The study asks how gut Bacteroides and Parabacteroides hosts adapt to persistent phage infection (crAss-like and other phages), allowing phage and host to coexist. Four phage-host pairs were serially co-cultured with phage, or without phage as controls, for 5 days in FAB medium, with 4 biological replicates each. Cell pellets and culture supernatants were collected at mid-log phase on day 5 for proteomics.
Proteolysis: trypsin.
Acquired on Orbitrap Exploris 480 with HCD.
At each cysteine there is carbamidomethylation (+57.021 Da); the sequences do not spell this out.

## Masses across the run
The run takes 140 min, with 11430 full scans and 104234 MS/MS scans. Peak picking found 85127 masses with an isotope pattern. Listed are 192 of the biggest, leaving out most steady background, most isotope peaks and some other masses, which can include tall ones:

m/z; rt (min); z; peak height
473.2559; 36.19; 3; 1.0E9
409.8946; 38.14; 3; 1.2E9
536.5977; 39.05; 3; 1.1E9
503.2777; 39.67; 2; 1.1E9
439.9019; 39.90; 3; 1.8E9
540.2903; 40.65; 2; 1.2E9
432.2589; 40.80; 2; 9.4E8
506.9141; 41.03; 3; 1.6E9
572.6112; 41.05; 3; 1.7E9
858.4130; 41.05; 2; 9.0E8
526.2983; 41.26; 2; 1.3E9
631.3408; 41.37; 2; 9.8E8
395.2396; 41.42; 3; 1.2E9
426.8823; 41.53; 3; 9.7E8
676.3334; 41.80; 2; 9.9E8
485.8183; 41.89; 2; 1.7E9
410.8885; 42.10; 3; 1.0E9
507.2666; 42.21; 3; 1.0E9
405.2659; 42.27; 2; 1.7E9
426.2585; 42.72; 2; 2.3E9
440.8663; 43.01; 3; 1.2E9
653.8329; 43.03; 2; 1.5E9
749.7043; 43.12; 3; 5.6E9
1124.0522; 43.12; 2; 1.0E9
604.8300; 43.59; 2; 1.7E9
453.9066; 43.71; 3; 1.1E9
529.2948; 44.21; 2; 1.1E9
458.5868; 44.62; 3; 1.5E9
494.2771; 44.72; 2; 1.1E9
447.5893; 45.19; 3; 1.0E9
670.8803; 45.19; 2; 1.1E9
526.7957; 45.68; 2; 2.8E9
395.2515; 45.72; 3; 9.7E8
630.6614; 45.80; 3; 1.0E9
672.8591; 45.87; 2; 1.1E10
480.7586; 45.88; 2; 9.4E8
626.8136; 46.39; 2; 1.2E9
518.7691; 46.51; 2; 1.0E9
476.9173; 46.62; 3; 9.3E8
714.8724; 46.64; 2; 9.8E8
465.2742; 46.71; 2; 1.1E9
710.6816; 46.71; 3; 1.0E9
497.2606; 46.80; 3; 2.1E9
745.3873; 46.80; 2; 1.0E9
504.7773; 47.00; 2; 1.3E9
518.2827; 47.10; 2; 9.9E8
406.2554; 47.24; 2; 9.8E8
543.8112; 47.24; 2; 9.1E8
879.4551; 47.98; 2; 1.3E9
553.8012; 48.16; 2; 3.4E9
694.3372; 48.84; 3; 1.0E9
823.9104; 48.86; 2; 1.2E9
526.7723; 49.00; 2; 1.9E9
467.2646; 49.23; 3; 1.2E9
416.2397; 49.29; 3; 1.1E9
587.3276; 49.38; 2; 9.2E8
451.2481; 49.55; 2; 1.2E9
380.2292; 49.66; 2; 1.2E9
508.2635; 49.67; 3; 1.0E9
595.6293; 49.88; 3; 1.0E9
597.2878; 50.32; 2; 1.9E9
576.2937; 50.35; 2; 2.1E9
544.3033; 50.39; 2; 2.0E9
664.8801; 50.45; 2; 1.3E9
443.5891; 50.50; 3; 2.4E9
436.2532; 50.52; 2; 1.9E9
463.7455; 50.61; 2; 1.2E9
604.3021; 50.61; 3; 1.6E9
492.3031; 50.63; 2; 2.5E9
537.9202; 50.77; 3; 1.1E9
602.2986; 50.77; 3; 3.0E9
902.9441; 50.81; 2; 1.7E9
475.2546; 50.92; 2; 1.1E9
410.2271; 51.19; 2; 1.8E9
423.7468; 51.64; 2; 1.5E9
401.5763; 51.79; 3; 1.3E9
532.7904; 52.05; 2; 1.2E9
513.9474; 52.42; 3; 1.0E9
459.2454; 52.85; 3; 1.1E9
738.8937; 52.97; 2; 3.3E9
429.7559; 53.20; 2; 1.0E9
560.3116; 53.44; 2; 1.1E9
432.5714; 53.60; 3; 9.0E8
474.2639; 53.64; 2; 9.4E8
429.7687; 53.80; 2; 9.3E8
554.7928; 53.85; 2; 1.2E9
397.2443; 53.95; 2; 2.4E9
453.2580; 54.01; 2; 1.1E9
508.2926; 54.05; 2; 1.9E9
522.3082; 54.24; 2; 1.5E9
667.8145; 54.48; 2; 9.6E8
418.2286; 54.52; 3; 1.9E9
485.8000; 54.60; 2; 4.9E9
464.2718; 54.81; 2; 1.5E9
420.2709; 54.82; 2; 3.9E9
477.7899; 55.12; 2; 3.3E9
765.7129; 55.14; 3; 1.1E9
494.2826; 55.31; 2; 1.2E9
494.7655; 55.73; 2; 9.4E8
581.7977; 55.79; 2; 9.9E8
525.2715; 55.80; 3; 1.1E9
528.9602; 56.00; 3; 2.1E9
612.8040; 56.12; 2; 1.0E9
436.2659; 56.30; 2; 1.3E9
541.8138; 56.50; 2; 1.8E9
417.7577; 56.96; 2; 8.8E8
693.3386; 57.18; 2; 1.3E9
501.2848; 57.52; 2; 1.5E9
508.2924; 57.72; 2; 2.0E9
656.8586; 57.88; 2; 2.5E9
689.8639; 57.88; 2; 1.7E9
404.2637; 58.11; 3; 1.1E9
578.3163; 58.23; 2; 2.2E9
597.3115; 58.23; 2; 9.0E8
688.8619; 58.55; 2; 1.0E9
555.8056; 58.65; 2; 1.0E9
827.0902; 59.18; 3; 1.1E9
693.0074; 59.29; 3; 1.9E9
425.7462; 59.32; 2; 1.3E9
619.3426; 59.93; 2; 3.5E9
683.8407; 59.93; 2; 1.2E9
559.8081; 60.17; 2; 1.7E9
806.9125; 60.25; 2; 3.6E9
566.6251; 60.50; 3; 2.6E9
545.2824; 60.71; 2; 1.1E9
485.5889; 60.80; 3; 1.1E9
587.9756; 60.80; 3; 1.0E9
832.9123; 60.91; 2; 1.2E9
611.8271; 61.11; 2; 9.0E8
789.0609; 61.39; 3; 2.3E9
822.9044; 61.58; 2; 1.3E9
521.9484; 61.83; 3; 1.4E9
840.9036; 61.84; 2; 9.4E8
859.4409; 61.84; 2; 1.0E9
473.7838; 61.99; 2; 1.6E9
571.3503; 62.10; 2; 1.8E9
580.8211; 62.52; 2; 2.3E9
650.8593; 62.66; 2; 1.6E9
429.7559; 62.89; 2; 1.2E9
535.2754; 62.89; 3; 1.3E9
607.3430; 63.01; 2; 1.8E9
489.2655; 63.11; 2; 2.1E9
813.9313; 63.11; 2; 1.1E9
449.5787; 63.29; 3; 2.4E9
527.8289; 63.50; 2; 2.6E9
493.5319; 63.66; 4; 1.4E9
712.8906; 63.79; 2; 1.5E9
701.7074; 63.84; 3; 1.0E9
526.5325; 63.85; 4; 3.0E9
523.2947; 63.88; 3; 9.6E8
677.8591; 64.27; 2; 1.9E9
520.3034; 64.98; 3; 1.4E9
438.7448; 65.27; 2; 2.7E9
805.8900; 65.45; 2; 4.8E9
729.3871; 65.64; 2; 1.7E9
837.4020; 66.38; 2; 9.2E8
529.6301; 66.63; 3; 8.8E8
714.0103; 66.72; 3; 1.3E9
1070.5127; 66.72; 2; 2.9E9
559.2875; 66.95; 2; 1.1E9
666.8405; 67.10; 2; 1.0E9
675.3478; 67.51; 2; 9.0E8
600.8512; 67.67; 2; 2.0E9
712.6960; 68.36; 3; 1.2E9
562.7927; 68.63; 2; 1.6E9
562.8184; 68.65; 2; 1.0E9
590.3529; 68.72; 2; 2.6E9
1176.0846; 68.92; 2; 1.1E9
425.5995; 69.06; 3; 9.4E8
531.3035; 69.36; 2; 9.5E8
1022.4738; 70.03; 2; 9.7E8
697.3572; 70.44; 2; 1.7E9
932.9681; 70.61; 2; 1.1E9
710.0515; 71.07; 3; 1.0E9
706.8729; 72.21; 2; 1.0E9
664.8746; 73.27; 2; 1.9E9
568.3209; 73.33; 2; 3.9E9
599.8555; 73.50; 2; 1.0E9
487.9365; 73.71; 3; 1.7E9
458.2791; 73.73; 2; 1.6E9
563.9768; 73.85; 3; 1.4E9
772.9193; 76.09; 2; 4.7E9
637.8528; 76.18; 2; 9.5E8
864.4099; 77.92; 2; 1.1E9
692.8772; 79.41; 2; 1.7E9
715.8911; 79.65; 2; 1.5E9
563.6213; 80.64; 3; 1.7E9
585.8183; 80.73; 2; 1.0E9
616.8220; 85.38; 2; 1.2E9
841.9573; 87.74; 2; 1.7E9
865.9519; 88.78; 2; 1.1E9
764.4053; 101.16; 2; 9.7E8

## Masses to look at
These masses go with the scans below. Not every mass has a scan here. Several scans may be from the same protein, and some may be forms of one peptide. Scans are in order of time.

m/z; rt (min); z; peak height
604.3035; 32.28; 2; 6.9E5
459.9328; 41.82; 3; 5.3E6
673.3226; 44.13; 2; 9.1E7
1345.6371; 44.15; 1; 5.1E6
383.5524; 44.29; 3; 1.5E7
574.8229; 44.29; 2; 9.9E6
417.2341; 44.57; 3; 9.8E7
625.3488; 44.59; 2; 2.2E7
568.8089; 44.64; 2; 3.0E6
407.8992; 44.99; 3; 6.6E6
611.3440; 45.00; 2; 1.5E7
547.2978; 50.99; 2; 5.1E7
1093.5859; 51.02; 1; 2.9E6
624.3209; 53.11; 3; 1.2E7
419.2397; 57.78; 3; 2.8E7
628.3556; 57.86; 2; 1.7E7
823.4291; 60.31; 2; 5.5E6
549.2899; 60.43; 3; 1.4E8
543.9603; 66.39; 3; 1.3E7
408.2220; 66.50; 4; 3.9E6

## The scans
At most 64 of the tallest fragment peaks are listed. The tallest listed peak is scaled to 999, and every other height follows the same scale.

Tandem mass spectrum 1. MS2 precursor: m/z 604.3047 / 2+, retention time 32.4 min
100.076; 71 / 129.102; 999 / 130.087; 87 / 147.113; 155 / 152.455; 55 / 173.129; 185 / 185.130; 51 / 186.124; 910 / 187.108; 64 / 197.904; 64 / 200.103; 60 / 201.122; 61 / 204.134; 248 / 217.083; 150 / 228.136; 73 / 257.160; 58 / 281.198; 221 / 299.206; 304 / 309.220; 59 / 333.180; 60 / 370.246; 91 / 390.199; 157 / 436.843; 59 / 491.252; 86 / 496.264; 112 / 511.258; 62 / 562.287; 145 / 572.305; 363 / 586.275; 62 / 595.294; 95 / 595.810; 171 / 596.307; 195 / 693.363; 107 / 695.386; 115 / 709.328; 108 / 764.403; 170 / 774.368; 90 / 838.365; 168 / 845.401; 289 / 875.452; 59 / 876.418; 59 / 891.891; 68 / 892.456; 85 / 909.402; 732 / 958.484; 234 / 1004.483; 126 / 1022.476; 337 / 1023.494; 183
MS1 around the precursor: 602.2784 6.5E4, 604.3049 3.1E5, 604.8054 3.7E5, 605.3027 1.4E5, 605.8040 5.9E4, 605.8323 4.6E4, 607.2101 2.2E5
Ions assigned:
147.113	y1 +K
204.134	y2 +G
333.180	y3 +E
390.199	y4 +G
491.252	y5 +T
562.287	y6 +A
709.328	y7 +M[+15.9949]
838.365	y8 +E
909.402	y9 +A
1022.476	y10 +I
186.124	b2 +GK
299.206	b3 +I
370.246	b4 +A
1004.483	b10
129.102	y1-H2O
130.087	y1-NH3
187.108	y2-NH3
774.368	y8-CH4SO
845.401	y9-CH4SO
958.484	y10-CH4SO
281.198	b3-H2O
572.305	precursor-CH4SO 2+
595.294	precursor-H2O 2+
185.130	internal-IA
Best candidate: GKIAEM[+15.9949]ATGEGK (99%)

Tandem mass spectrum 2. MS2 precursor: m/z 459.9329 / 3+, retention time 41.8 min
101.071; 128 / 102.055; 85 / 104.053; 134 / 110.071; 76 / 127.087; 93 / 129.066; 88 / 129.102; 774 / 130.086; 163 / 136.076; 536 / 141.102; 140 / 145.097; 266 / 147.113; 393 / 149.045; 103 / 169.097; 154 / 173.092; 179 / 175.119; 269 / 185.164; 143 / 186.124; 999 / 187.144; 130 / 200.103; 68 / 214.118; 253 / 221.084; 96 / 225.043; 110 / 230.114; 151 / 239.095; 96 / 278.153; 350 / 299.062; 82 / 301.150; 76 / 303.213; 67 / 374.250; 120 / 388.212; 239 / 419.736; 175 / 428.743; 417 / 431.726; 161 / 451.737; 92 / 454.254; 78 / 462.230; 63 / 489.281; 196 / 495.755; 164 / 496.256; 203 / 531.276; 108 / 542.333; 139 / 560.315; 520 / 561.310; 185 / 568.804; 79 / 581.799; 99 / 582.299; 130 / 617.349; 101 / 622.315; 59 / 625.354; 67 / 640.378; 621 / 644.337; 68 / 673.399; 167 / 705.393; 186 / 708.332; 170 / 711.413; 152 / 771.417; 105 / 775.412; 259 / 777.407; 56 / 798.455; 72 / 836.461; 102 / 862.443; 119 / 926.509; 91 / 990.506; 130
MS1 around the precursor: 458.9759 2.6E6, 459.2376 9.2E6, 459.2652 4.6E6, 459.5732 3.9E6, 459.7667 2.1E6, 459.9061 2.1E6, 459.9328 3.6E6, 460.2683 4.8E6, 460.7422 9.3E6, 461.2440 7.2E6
Ions assigned:
175.119	y1 +R
303.213	y2 +K
374.250	y3 +A
489.281	y4 +D
560.315	y5 +A
673.399	y6 +L
836.461	y7 +Y
568.804	y10 2+ +ATQ
625.354	y11 2+ +L
542.333	b5
705.393	b6 +Y
454.254	precursor-NH3 3+
301.150	internal-ATQ
101.071	imm. Q
136.076	imm. Y
Best candidate: KLATQYLADAKR (99%)

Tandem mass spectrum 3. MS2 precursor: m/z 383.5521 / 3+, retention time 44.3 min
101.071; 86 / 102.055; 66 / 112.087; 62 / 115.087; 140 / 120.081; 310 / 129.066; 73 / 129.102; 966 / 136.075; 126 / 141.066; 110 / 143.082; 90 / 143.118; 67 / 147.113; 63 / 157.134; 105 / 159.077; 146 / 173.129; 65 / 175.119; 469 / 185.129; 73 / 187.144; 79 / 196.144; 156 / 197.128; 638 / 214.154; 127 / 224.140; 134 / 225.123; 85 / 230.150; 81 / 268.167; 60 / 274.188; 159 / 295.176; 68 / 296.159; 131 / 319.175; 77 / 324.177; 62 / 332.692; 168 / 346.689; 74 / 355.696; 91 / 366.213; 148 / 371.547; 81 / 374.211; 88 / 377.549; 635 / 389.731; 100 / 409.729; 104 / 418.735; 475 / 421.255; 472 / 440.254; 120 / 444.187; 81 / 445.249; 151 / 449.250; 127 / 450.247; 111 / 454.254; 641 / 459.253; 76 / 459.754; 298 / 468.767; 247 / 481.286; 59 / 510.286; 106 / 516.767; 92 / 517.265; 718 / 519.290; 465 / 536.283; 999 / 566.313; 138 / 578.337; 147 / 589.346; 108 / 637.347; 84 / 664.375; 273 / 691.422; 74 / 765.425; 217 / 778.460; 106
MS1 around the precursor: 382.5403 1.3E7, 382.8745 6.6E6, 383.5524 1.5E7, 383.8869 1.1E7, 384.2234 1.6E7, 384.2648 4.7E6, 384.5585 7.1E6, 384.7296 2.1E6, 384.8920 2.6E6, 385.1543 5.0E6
Ions assigned:
175.119	y1 +R
274.188	y2 +V
421.255	y3 +F
536.283	y4 +D
664.375	y5 +K
332.692	y5 2+
765.425	y6 +T
418.735	y7 2+ +A
454.254	y8 2+ +A
324.177	y5-NH3 2+
374.211	y6-H2O 2+
409.729	y7-H2O 2+
445.249	y8-H2O 2+
224.140	b2-H2O
225.123	b2-NH3
295.176	b3-H2O
296.159	b3-NH3
366.213	b4-H2O
355.696	b7-H2O 2+
101.071	a1
214.154	a2
377.549	precursor-H2O 3+
115.087	internal-AA-CO
143.082	internal-AA
157.134	internal-LA-CO
185.129	internal-LA
230.150	internal-TK
112.087	imm. R-NH3
120.081	imm. F
Best candidate: QLAATKDFVR (99%)
Probable second peptide in the scan: ITGTSLKFQR, charge 3, m/z 384.22; its peaks: y3 450.247, y4 578.337, y5 691.422, y6 778.460

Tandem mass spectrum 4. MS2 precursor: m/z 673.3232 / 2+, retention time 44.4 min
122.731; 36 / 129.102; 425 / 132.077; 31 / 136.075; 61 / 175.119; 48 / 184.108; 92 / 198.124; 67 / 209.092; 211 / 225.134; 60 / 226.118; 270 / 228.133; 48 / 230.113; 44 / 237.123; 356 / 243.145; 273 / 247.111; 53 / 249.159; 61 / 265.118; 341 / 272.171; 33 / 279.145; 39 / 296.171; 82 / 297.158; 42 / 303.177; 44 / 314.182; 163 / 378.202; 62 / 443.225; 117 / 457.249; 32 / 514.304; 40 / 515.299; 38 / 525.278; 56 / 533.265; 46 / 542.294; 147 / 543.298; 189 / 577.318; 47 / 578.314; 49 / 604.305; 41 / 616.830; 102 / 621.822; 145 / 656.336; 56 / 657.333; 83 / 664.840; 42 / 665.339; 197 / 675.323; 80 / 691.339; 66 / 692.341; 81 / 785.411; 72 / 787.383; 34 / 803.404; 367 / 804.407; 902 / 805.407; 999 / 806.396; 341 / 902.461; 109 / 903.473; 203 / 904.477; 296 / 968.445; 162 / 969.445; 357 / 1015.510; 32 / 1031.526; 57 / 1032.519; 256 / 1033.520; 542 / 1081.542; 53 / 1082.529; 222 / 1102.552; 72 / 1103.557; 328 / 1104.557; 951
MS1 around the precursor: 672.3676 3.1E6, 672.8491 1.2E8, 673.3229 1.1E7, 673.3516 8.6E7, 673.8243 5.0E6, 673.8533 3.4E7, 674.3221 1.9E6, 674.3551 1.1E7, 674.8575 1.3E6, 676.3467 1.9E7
Ions assigned:
175.119	y1 +R
303.177	y2 +Q
533.265	y4 +TE
604.305	y5 +A
691.339	y6 +S
968.445	y8 +YN
265.118	b2 +TY
378.202	b3 +I
247.111	b2-H2O
237.123	a2
136.075	imm. Y
Best candidate: TYIYNSATEQR (90%)
Probable second peptide in the scan: NKAEVPEGTFPR, charge 2, m/z 672.85; its peaks: b2 243.145, y2 272.171, b3 314.182, b4 443.225, b5 542.294, y7 803.404, y10 1102.552

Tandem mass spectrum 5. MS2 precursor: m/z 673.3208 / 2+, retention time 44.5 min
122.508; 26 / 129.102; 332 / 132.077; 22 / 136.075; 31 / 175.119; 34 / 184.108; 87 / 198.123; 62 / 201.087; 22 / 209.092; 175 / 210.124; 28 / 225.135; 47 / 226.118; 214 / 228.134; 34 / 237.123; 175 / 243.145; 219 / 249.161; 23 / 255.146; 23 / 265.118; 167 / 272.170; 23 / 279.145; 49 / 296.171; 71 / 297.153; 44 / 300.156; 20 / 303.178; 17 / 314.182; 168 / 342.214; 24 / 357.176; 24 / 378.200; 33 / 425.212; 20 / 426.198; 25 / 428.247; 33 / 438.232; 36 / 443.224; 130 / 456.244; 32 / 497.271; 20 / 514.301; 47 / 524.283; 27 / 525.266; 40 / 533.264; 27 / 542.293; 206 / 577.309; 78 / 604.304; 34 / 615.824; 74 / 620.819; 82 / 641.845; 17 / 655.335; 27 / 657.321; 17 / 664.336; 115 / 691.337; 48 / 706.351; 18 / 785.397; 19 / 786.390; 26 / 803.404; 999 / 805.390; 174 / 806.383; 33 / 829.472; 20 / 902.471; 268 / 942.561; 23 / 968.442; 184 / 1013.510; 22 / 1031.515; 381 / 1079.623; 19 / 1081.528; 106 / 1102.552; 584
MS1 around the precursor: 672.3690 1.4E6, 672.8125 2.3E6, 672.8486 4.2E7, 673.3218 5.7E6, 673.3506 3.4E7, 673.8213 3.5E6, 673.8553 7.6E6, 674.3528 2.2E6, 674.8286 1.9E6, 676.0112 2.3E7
The same precursor as scan 4 and at about the same time. Shared peaks include scan 4's b2, b3, y1, y2, y4, y5, y6 and y8.
Ions assigned:
175.119	y1 +R
303.178	y2 +Q
533.264	y4 +TE
604.304	y5 +A
691.337	y6 +S
968.442	y8 +YN
1081.528	y9 +I
265.118	b2 +TY
378.200	b3 +I
237.123	a2
136.075	imm. Y
Best candidate: TYIYNSATEQR (99%)
Probable second peptide in the scan: NKAEVPEGTFPR, charge 2, m/z 672.85; its peaks: b2 243.145, y2 272.170, b3 314.182, b4 443.224, b5 542.293, y5 577.309, y6 706.351, y7 803.404, y8 902.471, y9 1031.515, y10 1102.552

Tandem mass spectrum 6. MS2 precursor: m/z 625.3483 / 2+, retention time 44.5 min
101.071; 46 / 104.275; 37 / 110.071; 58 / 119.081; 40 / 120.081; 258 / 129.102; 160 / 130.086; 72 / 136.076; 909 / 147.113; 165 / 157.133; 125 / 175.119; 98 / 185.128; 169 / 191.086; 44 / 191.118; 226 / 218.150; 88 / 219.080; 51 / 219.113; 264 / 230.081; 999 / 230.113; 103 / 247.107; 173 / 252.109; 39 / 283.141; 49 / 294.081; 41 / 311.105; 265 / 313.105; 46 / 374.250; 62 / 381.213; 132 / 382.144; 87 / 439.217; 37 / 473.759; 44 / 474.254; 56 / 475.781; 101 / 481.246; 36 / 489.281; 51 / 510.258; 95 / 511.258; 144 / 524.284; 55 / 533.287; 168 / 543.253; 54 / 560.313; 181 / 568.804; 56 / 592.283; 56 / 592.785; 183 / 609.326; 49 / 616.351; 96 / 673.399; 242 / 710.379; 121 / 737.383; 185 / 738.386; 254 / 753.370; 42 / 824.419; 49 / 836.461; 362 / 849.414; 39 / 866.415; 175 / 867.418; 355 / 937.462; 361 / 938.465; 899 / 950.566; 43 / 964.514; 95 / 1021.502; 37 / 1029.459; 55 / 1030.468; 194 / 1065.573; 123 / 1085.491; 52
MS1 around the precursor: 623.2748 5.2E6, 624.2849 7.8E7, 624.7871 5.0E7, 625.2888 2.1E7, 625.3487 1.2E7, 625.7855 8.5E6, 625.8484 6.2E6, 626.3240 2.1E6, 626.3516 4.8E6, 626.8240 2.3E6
Against scan 2, the neutral mass is about 128.09 Da lighter. Recurring here: that scan's y1, y3, y4, y5, y6, y7 and y10 2+.
Ions assigned:
175.119	y1 +R
374.250	y3 +AK
489.281	y4 +D
560.313	y5 +A
673.399	y6 +L
836.461	y7 +Y
964.514	y8 +Q
1065.573	y9 +T
533.287	y9 2+
568.804	y10 2+ +A
185.128	b2 +LA
473.759	y8-H2O 2+
474.254	y8-NH3 2+
524.284	y9-H2O 2+
157.133	a2
101.071	imm. Q
136.076	imm. Y
Best candidate: LATQYLADAKR (99%)
Probable second peptide in the scan: YM[+15.9949]AEGAVEYAK, charge 2, m/z 624.28; its peaks: y1 147.113, y2 218.150, b2 311.105, y3 381.213, b3 382.144, y4 510.258, y5 609.326, y7 737.383, y9 937.462

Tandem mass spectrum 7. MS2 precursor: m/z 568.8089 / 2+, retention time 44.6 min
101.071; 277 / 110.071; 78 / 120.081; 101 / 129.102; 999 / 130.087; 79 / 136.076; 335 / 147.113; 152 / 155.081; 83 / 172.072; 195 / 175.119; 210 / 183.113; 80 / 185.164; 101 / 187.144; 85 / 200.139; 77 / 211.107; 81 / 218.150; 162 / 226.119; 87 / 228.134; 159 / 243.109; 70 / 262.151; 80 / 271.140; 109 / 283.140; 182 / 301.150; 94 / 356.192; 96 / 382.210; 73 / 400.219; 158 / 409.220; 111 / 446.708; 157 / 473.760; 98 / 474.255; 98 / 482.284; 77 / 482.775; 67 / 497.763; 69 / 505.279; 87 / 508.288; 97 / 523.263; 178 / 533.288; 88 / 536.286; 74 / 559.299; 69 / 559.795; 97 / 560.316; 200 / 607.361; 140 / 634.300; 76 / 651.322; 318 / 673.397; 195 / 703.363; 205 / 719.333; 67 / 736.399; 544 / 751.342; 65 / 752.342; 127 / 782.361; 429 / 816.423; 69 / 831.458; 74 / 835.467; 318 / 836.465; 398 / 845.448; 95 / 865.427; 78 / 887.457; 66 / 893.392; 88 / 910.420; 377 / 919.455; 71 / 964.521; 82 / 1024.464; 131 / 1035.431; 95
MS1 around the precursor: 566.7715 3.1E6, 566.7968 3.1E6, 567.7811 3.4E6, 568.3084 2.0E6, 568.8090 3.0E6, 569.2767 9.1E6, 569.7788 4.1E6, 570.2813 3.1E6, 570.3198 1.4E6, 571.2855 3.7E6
Against scan 6, this peptide measures about 113.08 Da lighter. Recurring here: scan 6's y1, y5, y6, y7, y8 and y9 2+.
Ions assigned:
175.119	y1 +R
560.316	y5
673.397	y6 +L
836.465	y7 +Y
964.521	y8 +Q
533.288	y9 2+ +T
301.150	b3 +ATQ
473.760	y8-H2O 2+
474.255	y8-NH3 2+
155.081	b2-H2O
283.140	b3-H2O
101.071	imm. Q
136.076	imm. Y
Best candidate: ATQYLADAKR (99%)

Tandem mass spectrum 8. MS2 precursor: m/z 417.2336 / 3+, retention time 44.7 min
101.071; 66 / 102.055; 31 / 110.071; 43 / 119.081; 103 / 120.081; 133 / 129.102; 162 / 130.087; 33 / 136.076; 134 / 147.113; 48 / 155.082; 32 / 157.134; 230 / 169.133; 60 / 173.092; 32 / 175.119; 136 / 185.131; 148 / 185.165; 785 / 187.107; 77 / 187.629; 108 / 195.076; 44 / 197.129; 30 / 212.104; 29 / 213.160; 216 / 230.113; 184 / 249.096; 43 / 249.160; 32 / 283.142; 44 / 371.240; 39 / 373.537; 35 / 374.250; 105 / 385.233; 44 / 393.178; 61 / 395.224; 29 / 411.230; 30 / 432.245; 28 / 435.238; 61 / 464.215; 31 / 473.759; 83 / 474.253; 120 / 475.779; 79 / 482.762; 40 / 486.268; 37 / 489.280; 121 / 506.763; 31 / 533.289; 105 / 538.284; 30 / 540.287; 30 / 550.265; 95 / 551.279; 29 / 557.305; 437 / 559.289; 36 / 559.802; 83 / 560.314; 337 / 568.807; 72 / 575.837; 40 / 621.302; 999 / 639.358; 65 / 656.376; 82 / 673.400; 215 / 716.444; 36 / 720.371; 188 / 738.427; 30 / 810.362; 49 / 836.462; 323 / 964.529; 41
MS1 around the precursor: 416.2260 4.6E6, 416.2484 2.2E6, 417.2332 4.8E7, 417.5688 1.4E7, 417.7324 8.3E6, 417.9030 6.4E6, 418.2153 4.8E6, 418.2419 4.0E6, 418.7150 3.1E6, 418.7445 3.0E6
Same neutral mass as scan 6, at another charge and at about the same time. The peaks in common include scan 6's y3, y4, y5, y6, y7, y8, y9 2+ and y10 2+.
Ions assigned:
175.119	y1 +R
374.250	y3 +AK
187.629	y3 2+
489.280	y4 +D
560.314	y5 +A
673.400	y6 +L
836.462	y7 +Y
964.529	y8 +Q
482.762	y8 2+
533.289	y9 2+ +T
568.807	y10 2+ +A
185.131	b2 +LA
656.376	y6-NH3
473.759	y8-H2O 2+
474.253	y8-NH3 2+
559.802	y10-H2O 2+
559.289	b5-H2O
157.134	a2
411.230	precursor-H2O 3+
393.178	internal-TQY
464.215	internal-ATQY
101.071	imm. Q
136.076	imm. Y
Best candidate: LATQYLADAKR (99%)
Probable second peptide in the scan: LVADM[+15.9949]IR, charge 2, m/z 417.23; its peaks: b2 213.160, y3 435.238, y4 550.265, y5 621.302, y6 720.371

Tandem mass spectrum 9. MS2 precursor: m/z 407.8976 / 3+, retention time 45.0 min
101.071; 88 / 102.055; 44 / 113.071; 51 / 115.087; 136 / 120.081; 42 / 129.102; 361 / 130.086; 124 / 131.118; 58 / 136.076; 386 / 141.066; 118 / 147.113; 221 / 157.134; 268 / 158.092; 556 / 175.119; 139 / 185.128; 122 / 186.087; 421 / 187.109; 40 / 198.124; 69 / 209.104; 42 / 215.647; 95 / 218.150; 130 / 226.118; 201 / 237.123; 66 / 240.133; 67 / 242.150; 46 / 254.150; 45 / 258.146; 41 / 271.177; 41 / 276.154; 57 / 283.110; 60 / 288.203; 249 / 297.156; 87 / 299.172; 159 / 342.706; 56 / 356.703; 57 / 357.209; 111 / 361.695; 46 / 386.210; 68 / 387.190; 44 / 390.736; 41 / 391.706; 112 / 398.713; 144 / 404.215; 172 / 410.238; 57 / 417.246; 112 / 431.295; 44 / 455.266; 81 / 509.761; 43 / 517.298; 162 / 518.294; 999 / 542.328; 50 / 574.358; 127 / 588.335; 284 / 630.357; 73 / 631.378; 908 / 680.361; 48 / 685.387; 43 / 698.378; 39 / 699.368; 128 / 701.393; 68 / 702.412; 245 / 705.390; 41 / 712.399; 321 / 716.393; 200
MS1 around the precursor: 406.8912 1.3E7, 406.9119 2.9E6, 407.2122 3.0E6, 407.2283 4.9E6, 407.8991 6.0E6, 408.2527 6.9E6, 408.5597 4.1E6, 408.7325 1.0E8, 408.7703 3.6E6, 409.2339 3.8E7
Relative to scan 2, the neutral mass is about 156.11 Da lighter. The peaks in common include scan 2's b5 and b6. Shifted by that mass: scan 2's y3 to 218.150 (y2 here), y5 to 404.215 (y4 here), y6 to 517.298 (y5 here), y7 to 680.361 (y6 here).
Ions assigned:
147.113	y1 +K
218.150	y2 +A
404.215	y4 +AD
517.298	y5 +L
680.361	y6 +Y
542.328	b5
705.390	b6 +Y
129.102	y1-H2O
130.086	y1-NH3
387.190	y4-NH3
101.071	imm. Q
136.076	imm. Y
Best candidate: KLATQYLADAK (99%)
Probable second peptide in the scan: NAITELR, charge 2, m/z 408.73; its peaks: y1 175.119, b2 186.087, y2 288.203, b3 299.172, y3 417.246, y4 518.294, y5 631.378, y6 702.412

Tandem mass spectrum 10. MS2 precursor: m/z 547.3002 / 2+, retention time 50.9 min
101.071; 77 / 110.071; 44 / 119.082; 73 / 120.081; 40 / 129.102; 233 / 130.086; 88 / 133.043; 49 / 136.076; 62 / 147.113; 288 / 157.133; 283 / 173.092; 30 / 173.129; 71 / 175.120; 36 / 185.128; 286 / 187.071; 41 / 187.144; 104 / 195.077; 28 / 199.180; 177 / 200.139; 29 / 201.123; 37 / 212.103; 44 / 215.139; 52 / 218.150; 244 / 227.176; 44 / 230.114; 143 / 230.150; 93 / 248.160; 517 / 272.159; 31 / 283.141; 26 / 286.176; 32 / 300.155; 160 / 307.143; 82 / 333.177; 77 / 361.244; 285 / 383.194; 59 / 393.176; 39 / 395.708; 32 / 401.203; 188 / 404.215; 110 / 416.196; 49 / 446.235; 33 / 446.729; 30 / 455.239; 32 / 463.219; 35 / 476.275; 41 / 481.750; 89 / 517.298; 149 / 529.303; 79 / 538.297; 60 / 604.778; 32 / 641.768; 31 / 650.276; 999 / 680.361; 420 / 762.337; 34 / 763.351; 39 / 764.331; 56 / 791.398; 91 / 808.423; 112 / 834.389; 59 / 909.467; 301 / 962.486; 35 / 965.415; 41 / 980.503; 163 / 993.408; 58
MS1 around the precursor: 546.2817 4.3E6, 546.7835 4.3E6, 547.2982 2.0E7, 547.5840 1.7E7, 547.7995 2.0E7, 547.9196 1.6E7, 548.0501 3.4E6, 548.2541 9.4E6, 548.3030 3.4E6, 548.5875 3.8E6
Relative to scan 9, the neutral mass is about 128.09 Da lighter. Recurring here: scan 9's y1, y2, y4, y5 and y6.
Ions assigned:
147.113	y1 +K
218.150	y2 +A
333.177	y3 +D
404.215	y4 +A
517.298	y5 +L
680.361	y6 +Y
808.423	y7 +Q
909.467	y8 +T
455.239	y8 2+
980.503	y9 +A
185.128	b2 +LA
286.176	b3 +T
129.102	y1-H2O
130.086	y1-NH3
200.139	y2-H2O
201.123	y2-NH3
791.398	y7-NH3
395.708	y7-H2O 2+
446.235	y8-H2O 2+
446.729	y8-NH3 2+
962.486	y9-H2O
481.750	y9-H2O 2+
157.133	a2
538.297	precursor-H2O 2+
173.092	internal-AT
187.071	internal-AD
212.103	internal-TQ-H2O
230.114	internal-TQ
300.155	internal-LAD
393.176	internal-TQY
463.219	internal-YLAD
101.071	imm. Q
136.076	imm. Y
Best candidate: LATQYLADAK (99%)

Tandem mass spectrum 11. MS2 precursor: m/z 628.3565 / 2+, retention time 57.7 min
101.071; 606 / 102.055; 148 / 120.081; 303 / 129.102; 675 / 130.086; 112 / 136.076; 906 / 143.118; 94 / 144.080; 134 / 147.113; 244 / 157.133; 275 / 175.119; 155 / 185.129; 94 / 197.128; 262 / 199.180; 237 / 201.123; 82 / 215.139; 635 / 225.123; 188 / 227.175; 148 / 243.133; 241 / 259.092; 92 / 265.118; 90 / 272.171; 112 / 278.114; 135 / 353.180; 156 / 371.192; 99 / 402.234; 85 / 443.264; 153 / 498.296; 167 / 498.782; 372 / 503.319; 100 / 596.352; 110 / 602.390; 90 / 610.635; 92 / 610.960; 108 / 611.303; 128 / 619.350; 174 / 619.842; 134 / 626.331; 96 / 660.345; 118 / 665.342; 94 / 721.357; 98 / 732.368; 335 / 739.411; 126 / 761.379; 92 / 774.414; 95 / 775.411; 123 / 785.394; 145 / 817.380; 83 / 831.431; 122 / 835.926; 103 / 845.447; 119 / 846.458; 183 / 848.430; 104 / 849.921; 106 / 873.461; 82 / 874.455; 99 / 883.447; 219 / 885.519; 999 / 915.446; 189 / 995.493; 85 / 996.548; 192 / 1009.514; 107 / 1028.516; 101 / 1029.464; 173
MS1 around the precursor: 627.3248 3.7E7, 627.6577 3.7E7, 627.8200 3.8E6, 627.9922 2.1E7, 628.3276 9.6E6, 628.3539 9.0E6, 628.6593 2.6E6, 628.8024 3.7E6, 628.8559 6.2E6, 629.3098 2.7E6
Ions assigned:
147.113	y1 +K
503.319	y4 +DKI
602.390	y5 +V
885.519	y7 +PW
443.264	y7 2+
243.133	b2 +EI
371.192	b3 +Q
129.102	y1-H2O
130.086	y1-NH3
996.548	y8-NH3
498.782	y8-NH3 2+
225.123	b2-H2O
353.180	b3-H2O
102.055	a1
215.139	a2
619.350	precursor-H2O 2+
619.842	precursor-NH3 2+
626.331	internal-PWVDK
739.411	internal-PWVDKI
101.071	imm. Q
Best candidate: EIQPWVDKIK (99%)

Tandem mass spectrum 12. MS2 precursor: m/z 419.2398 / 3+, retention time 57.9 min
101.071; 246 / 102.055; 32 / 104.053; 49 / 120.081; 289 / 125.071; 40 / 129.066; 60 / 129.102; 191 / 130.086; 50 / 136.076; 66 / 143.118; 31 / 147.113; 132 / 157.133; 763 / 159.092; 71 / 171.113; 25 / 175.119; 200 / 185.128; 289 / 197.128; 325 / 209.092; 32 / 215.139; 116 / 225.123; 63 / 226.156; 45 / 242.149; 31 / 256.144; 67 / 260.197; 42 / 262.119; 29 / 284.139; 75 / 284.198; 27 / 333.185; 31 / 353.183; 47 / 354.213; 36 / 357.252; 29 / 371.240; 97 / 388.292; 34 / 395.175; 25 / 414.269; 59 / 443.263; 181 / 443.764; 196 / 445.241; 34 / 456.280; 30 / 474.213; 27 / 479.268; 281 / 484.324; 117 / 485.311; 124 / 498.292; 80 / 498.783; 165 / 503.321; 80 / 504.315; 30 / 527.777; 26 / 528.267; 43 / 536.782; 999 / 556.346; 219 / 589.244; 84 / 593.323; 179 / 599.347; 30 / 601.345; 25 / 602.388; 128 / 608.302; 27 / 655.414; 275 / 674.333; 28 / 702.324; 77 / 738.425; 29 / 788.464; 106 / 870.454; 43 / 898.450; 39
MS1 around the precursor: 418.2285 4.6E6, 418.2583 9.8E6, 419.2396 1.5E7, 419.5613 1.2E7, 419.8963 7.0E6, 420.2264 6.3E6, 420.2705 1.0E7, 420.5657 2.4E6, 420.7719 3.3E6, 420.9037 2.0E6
Same neutral mass as scan 11, at another charge and at about the same time. Shared peaks include that scan's y1, y4, y5 and y7 2+.
Ions assigned:
147.113	y1 +K
260.197	y2 +I
388.292	y3 +K
503.321	y4 +D
602.388	y5 +V
788.464	y6 +W
443.263	y7 2+ +P
129.102	y1-H2O
130.086	y1-NH3
485.311	y4-H2O
498.292	y8-H2O 2+
498.783	y8-NH3 2+
225.123	b2-H2O
353.183	b3-H2O
102.055	a1
215.139	a2
101.071	imm. Q
159.092	imm. W
443.764	y7 2+ isotope
Best candidate: EIQPWVDKIK (99%)

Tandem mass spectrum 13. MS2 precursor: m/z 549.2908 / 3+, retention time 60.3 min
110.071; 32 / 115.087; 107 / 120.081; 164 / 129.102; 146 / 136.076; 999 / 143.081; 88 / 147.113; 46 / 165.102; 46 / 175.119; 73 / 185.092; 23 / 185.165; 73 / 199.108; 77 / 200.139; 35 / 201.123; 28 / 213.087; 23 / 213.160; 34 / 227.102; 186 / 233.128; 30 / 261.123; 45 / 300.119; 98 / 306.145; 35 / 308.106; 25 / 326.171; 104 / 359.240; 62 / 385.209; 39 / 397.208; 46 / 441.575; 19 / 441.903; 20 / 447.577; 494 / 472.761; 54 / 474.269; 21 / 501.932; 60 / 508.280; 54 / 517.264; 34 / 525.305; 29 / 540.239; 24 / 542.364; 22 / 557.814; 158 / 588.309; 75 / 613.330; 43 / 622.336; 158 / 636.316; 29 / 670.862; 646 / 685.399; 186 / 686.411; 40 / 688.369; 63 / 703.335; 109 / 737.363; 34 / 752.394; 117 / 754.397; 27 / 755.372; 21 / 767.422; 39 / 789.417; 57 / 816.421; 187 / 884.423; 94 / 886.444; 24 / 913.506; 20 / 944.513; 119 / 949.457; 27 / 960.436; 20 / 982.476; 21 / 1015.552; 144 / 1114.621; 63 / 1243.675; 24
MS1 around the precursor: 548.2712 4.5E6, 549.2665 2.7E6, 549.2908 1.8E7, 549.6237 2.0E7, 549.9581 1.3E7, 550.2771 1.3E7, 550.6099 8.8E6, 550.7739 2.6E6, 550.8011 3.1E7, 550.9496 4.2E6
Ions assigned:
175.119	y1 +R
359.240	y3 +AL
474.269	y4 +D
588.309	y5 +N
703.335	y6 +D
816.421	y7 +L
944.513	y8 +K
472.761	y8 2+
1015.552	y9 +A
508.280	y9 2+
1114.621	y10 +V
557.814	y10 2+
1243.675	y11 +E
622.336	y11 2+
670.862	y12 2+ +P
447.577	y12 3+
752.394	y13 2+ +Y
501.932	y13 3+
143.081	b2 +AA
306.145	b3 +Y
613.330	y11-H2O 2+
115.087	a2
199.108	internal-PE-CO
200.139	internal-AK
227.102	internal-PE
233.128	internal-YP-CO
261.123	internal-YP
326.171	internal-PEV
397.208	internal-PEVA
525.305	internal-PEVAK
136.076	imm. Y
Best candidate: AAYPEVAKLDNDALR (99%)

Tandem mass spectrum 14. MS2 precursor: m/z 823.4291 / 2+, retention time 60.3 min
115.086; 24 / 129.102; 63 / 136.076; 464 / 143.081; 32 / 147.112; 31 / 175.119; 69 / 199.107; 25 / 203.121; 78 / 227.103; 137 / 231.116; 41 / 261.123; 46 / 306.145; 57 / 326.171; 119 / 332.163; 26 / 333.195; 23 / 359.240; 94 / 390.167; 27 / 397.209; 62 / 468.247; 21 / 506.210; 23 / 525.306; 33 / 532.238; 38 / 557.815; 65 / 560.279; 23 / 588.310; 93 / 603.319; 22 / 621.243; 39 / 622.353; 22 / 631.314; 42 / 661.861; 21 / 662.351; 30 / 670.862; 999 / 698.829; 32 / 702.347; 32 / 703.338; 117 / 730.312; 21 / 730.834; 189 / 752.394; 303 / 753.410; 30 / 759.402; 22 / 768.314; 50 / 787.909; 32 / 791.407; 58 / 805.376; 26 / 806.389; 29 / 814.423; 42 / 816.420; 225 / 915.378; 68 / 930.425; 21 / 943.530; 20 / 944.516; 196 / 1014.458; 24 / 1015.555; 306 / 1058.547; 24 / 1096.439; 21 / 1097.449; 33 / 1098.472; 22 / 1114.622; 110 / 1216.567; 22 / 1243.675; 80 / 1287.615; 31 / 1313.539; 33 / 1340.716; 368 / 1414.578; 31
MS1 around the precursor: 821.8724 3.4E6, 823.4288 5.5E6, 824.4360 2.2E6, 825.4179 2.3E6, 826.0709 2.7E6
The same neutral mass as scan 13, at another charge and at about the same time. Recurring here: that scan's y7, y8, y9, y10, y10 2+, y11, y12 2+ and y13 2+.
Ions assigned:
175.119	y1 +R
359.240	y3 +AL
588.310	y5 +ND
703.338	y6 +D
816.420	y7 +L
944.516	y8 +K
1015.555	y9 +A
1114.622	y10 +V
557.815	y10 2+
1243.675	y11 +E
1340.716	y12 +P
670.862	y12 2+
752.394	y13 2+ +Y
787.909	y14 2+ +A
143.081	b2 +AA
306.145	b3 +Y
532.238	b5 +PE
631.314	b6 +V
702.347	b7 +A
943.530	b9 +KL
1058.547	b10 +D
1287.615	b12 +ND
661.861	y12-H2O 2+
662.351	y12-NH3 2+
115.086	a2
814.423	precursor-H2O 2+
199.107	internal-PE-CO
227.103	internal-PE
261.123	internal-YP
326.171	internal-PEV
332.163	internal-AYP
390.167	internal-YPE
397.209	internal-PEVA
525.306	internal-PEVAK
136.076	imm. Y
Best candidate: AAYPEVAKLDNDALR (99%)

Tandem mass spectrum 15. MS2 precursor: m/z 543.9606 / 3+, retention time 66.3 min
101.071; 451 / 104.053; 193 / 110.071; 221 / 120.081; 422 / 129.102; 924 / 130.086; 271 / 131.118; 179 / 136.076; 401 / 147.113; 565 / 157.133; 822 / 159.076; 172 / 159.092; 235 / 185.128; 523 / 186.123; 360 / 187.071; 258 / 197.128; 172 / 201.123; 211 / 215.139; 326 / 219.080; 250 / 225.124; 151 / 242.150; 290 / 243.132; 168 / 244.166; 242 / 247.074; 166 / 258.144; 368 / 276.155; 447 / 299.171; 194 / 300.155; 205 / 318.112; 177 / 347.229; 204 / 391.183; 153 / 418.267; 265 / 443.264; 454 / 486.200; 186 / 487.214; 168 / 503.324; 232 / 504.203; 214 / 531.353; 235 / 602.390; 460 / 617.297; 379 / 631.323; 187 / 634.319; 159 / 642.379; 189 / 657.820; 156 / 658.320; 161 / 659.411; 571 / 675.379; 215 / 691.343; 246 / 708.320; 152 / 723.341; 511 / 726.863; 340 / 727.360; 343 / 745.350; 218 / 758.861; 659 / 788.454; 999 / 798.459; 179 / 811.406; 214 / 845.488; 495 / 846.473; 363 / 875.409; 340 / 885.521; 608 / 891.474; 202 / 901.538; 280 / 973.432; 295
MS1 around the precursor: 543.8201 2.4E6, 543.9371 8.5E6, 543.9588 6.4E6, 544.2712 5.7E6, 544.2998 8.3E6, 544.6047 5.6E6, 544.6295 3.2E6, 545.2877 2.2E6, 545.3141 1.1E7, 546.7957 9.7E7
Compared with scan 11, this peptide measures about 374.16 Da heavier. Shared peaks include scan 11's y1, y4, y5, y7 and y7 2+. Moved by the same mass: that scan's b2 to 617.297 (b5 here), b3 to 745.350 (b6 here).
Ions assigned:
147.113	y1 +K
503.324	y4 +DKI
602.390	y5 +V
788.454	y6 +W
885.521	y7 +P
443.264	y7 2+
247.074	b2 +DM
504.203	b4 +KE
617.297	b5 +I
745.350	b6 +Q
129.102	y1-H2O
130.086	y1-NH3
486.200	b4-H2O
219.080	a2
101.071	imm. Q
104.053	imm. M
159.092	imm. W
Best candidate: DMKEIQPWVDKIK (99%)

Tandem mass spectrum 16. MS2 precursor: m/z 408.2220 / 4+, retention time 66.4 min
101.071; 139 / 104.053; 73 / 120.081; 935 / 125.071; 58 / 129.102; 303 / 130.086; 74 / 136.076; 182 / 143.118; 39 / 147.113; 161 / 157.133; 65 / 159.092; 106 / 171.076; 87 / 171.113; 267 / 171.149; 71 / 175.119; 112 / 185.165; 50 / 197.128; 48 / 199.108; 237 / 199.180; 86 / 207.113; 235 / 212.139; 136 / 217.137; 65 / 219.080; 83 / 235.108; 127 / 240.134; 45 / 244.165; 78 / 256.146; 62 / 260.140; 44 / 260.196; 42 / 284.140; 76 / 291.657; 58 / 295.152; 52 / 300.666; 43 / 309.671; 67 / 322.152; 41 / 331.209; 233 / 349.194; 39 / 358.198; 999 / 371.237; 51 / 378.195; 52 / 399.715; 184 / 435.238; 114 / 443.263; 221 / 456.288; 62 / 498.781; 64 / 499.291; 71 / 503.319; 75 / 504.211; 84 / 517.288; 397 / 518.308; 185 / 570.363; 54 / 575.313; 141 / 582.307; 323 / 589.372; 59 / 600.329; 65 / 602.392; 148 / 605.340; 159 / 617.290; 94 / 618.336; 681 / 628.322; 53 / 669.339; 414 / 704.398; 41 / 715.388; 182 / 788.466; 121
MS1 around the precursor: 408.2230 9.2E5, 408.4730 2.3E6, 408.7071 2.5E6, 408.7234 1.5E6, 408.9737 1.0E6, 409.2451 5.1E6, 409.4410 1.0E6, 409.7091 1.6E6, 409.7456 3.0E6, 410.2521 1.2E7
Same neutral mass as scan 15, at another charge and at about the same time. The peaks in common include that scan's b4, b5, y1, y4, y5, y6 and y7 2+.
Ions assigned:
147.113	y1 +K
260.196	y2 +I
503.319	y4 +DK
602.392	y5 +V
788.466	y6 +W
443.263	y7 2+ +P
504.211	b4
617.290	b5 +I
129.102	y1-H2O
130.086	y1-NH3
498.781	y8-NH3 2+
219.080	a2
101.071	imm. Q
104.053	imm. M
159.092	imm. W
Best candidate: DMKEIQPWVDKIK (90%)

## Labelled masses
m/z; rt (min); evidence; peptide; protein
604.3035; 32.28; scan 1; GKIAEM[+15.9949]ATGEGK; secA
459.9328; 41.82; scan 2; KLATQYLADAKR; secA
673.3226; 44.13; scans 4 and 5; TYIYNSATEQR; secA
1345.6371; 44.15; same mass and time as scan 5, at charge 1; TYIYNSATEQR; secA
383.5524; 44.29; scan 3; QLAATKDFVR; secA
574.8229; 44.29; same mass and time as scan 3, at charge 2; QLAATKDFVR; secA
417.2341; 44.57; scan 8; LATQYLADAKR; secA
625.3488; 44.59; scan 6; LATQYLADAKR; secA
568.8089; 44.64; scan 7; ATQYLADAKR; secA
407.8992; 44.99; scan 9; KLATQYLADAK; secA
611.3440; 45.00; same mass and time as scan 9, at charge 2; KLATQYLADAK; secA
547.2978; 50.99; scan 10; LATQYLADAK; secA
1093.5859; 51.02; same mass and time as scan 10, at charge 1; LATQYLADAK; secA
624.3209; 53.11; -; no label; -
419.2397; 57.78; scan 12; EIQPWVDKIK; secA
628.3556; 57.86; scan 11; EIQPWVDKIK; secA
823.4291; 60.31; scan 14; AAYPEVAKLDNDALR; secA
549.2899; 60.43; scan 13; AAYPEVAKLDNDALR; secA
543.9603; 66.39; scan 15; DMKEIQPWVDKIK; secA
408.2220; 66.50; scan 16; DMKEIQPWVDKIK; secA

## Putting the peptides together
- Scans 1, 2, 3, 4, 5, 6, 7, 8, 9, 10, 11, 12, 13, 14, 15 and 16: 11 peptides of Protein translocase subunit SecA (secA, A0AAQ0LVM8, Bacteroides intestinalis). These scans cover residues 18-45, 53-63, 137-146, 185-196 and 342-353 of its 1098 residues.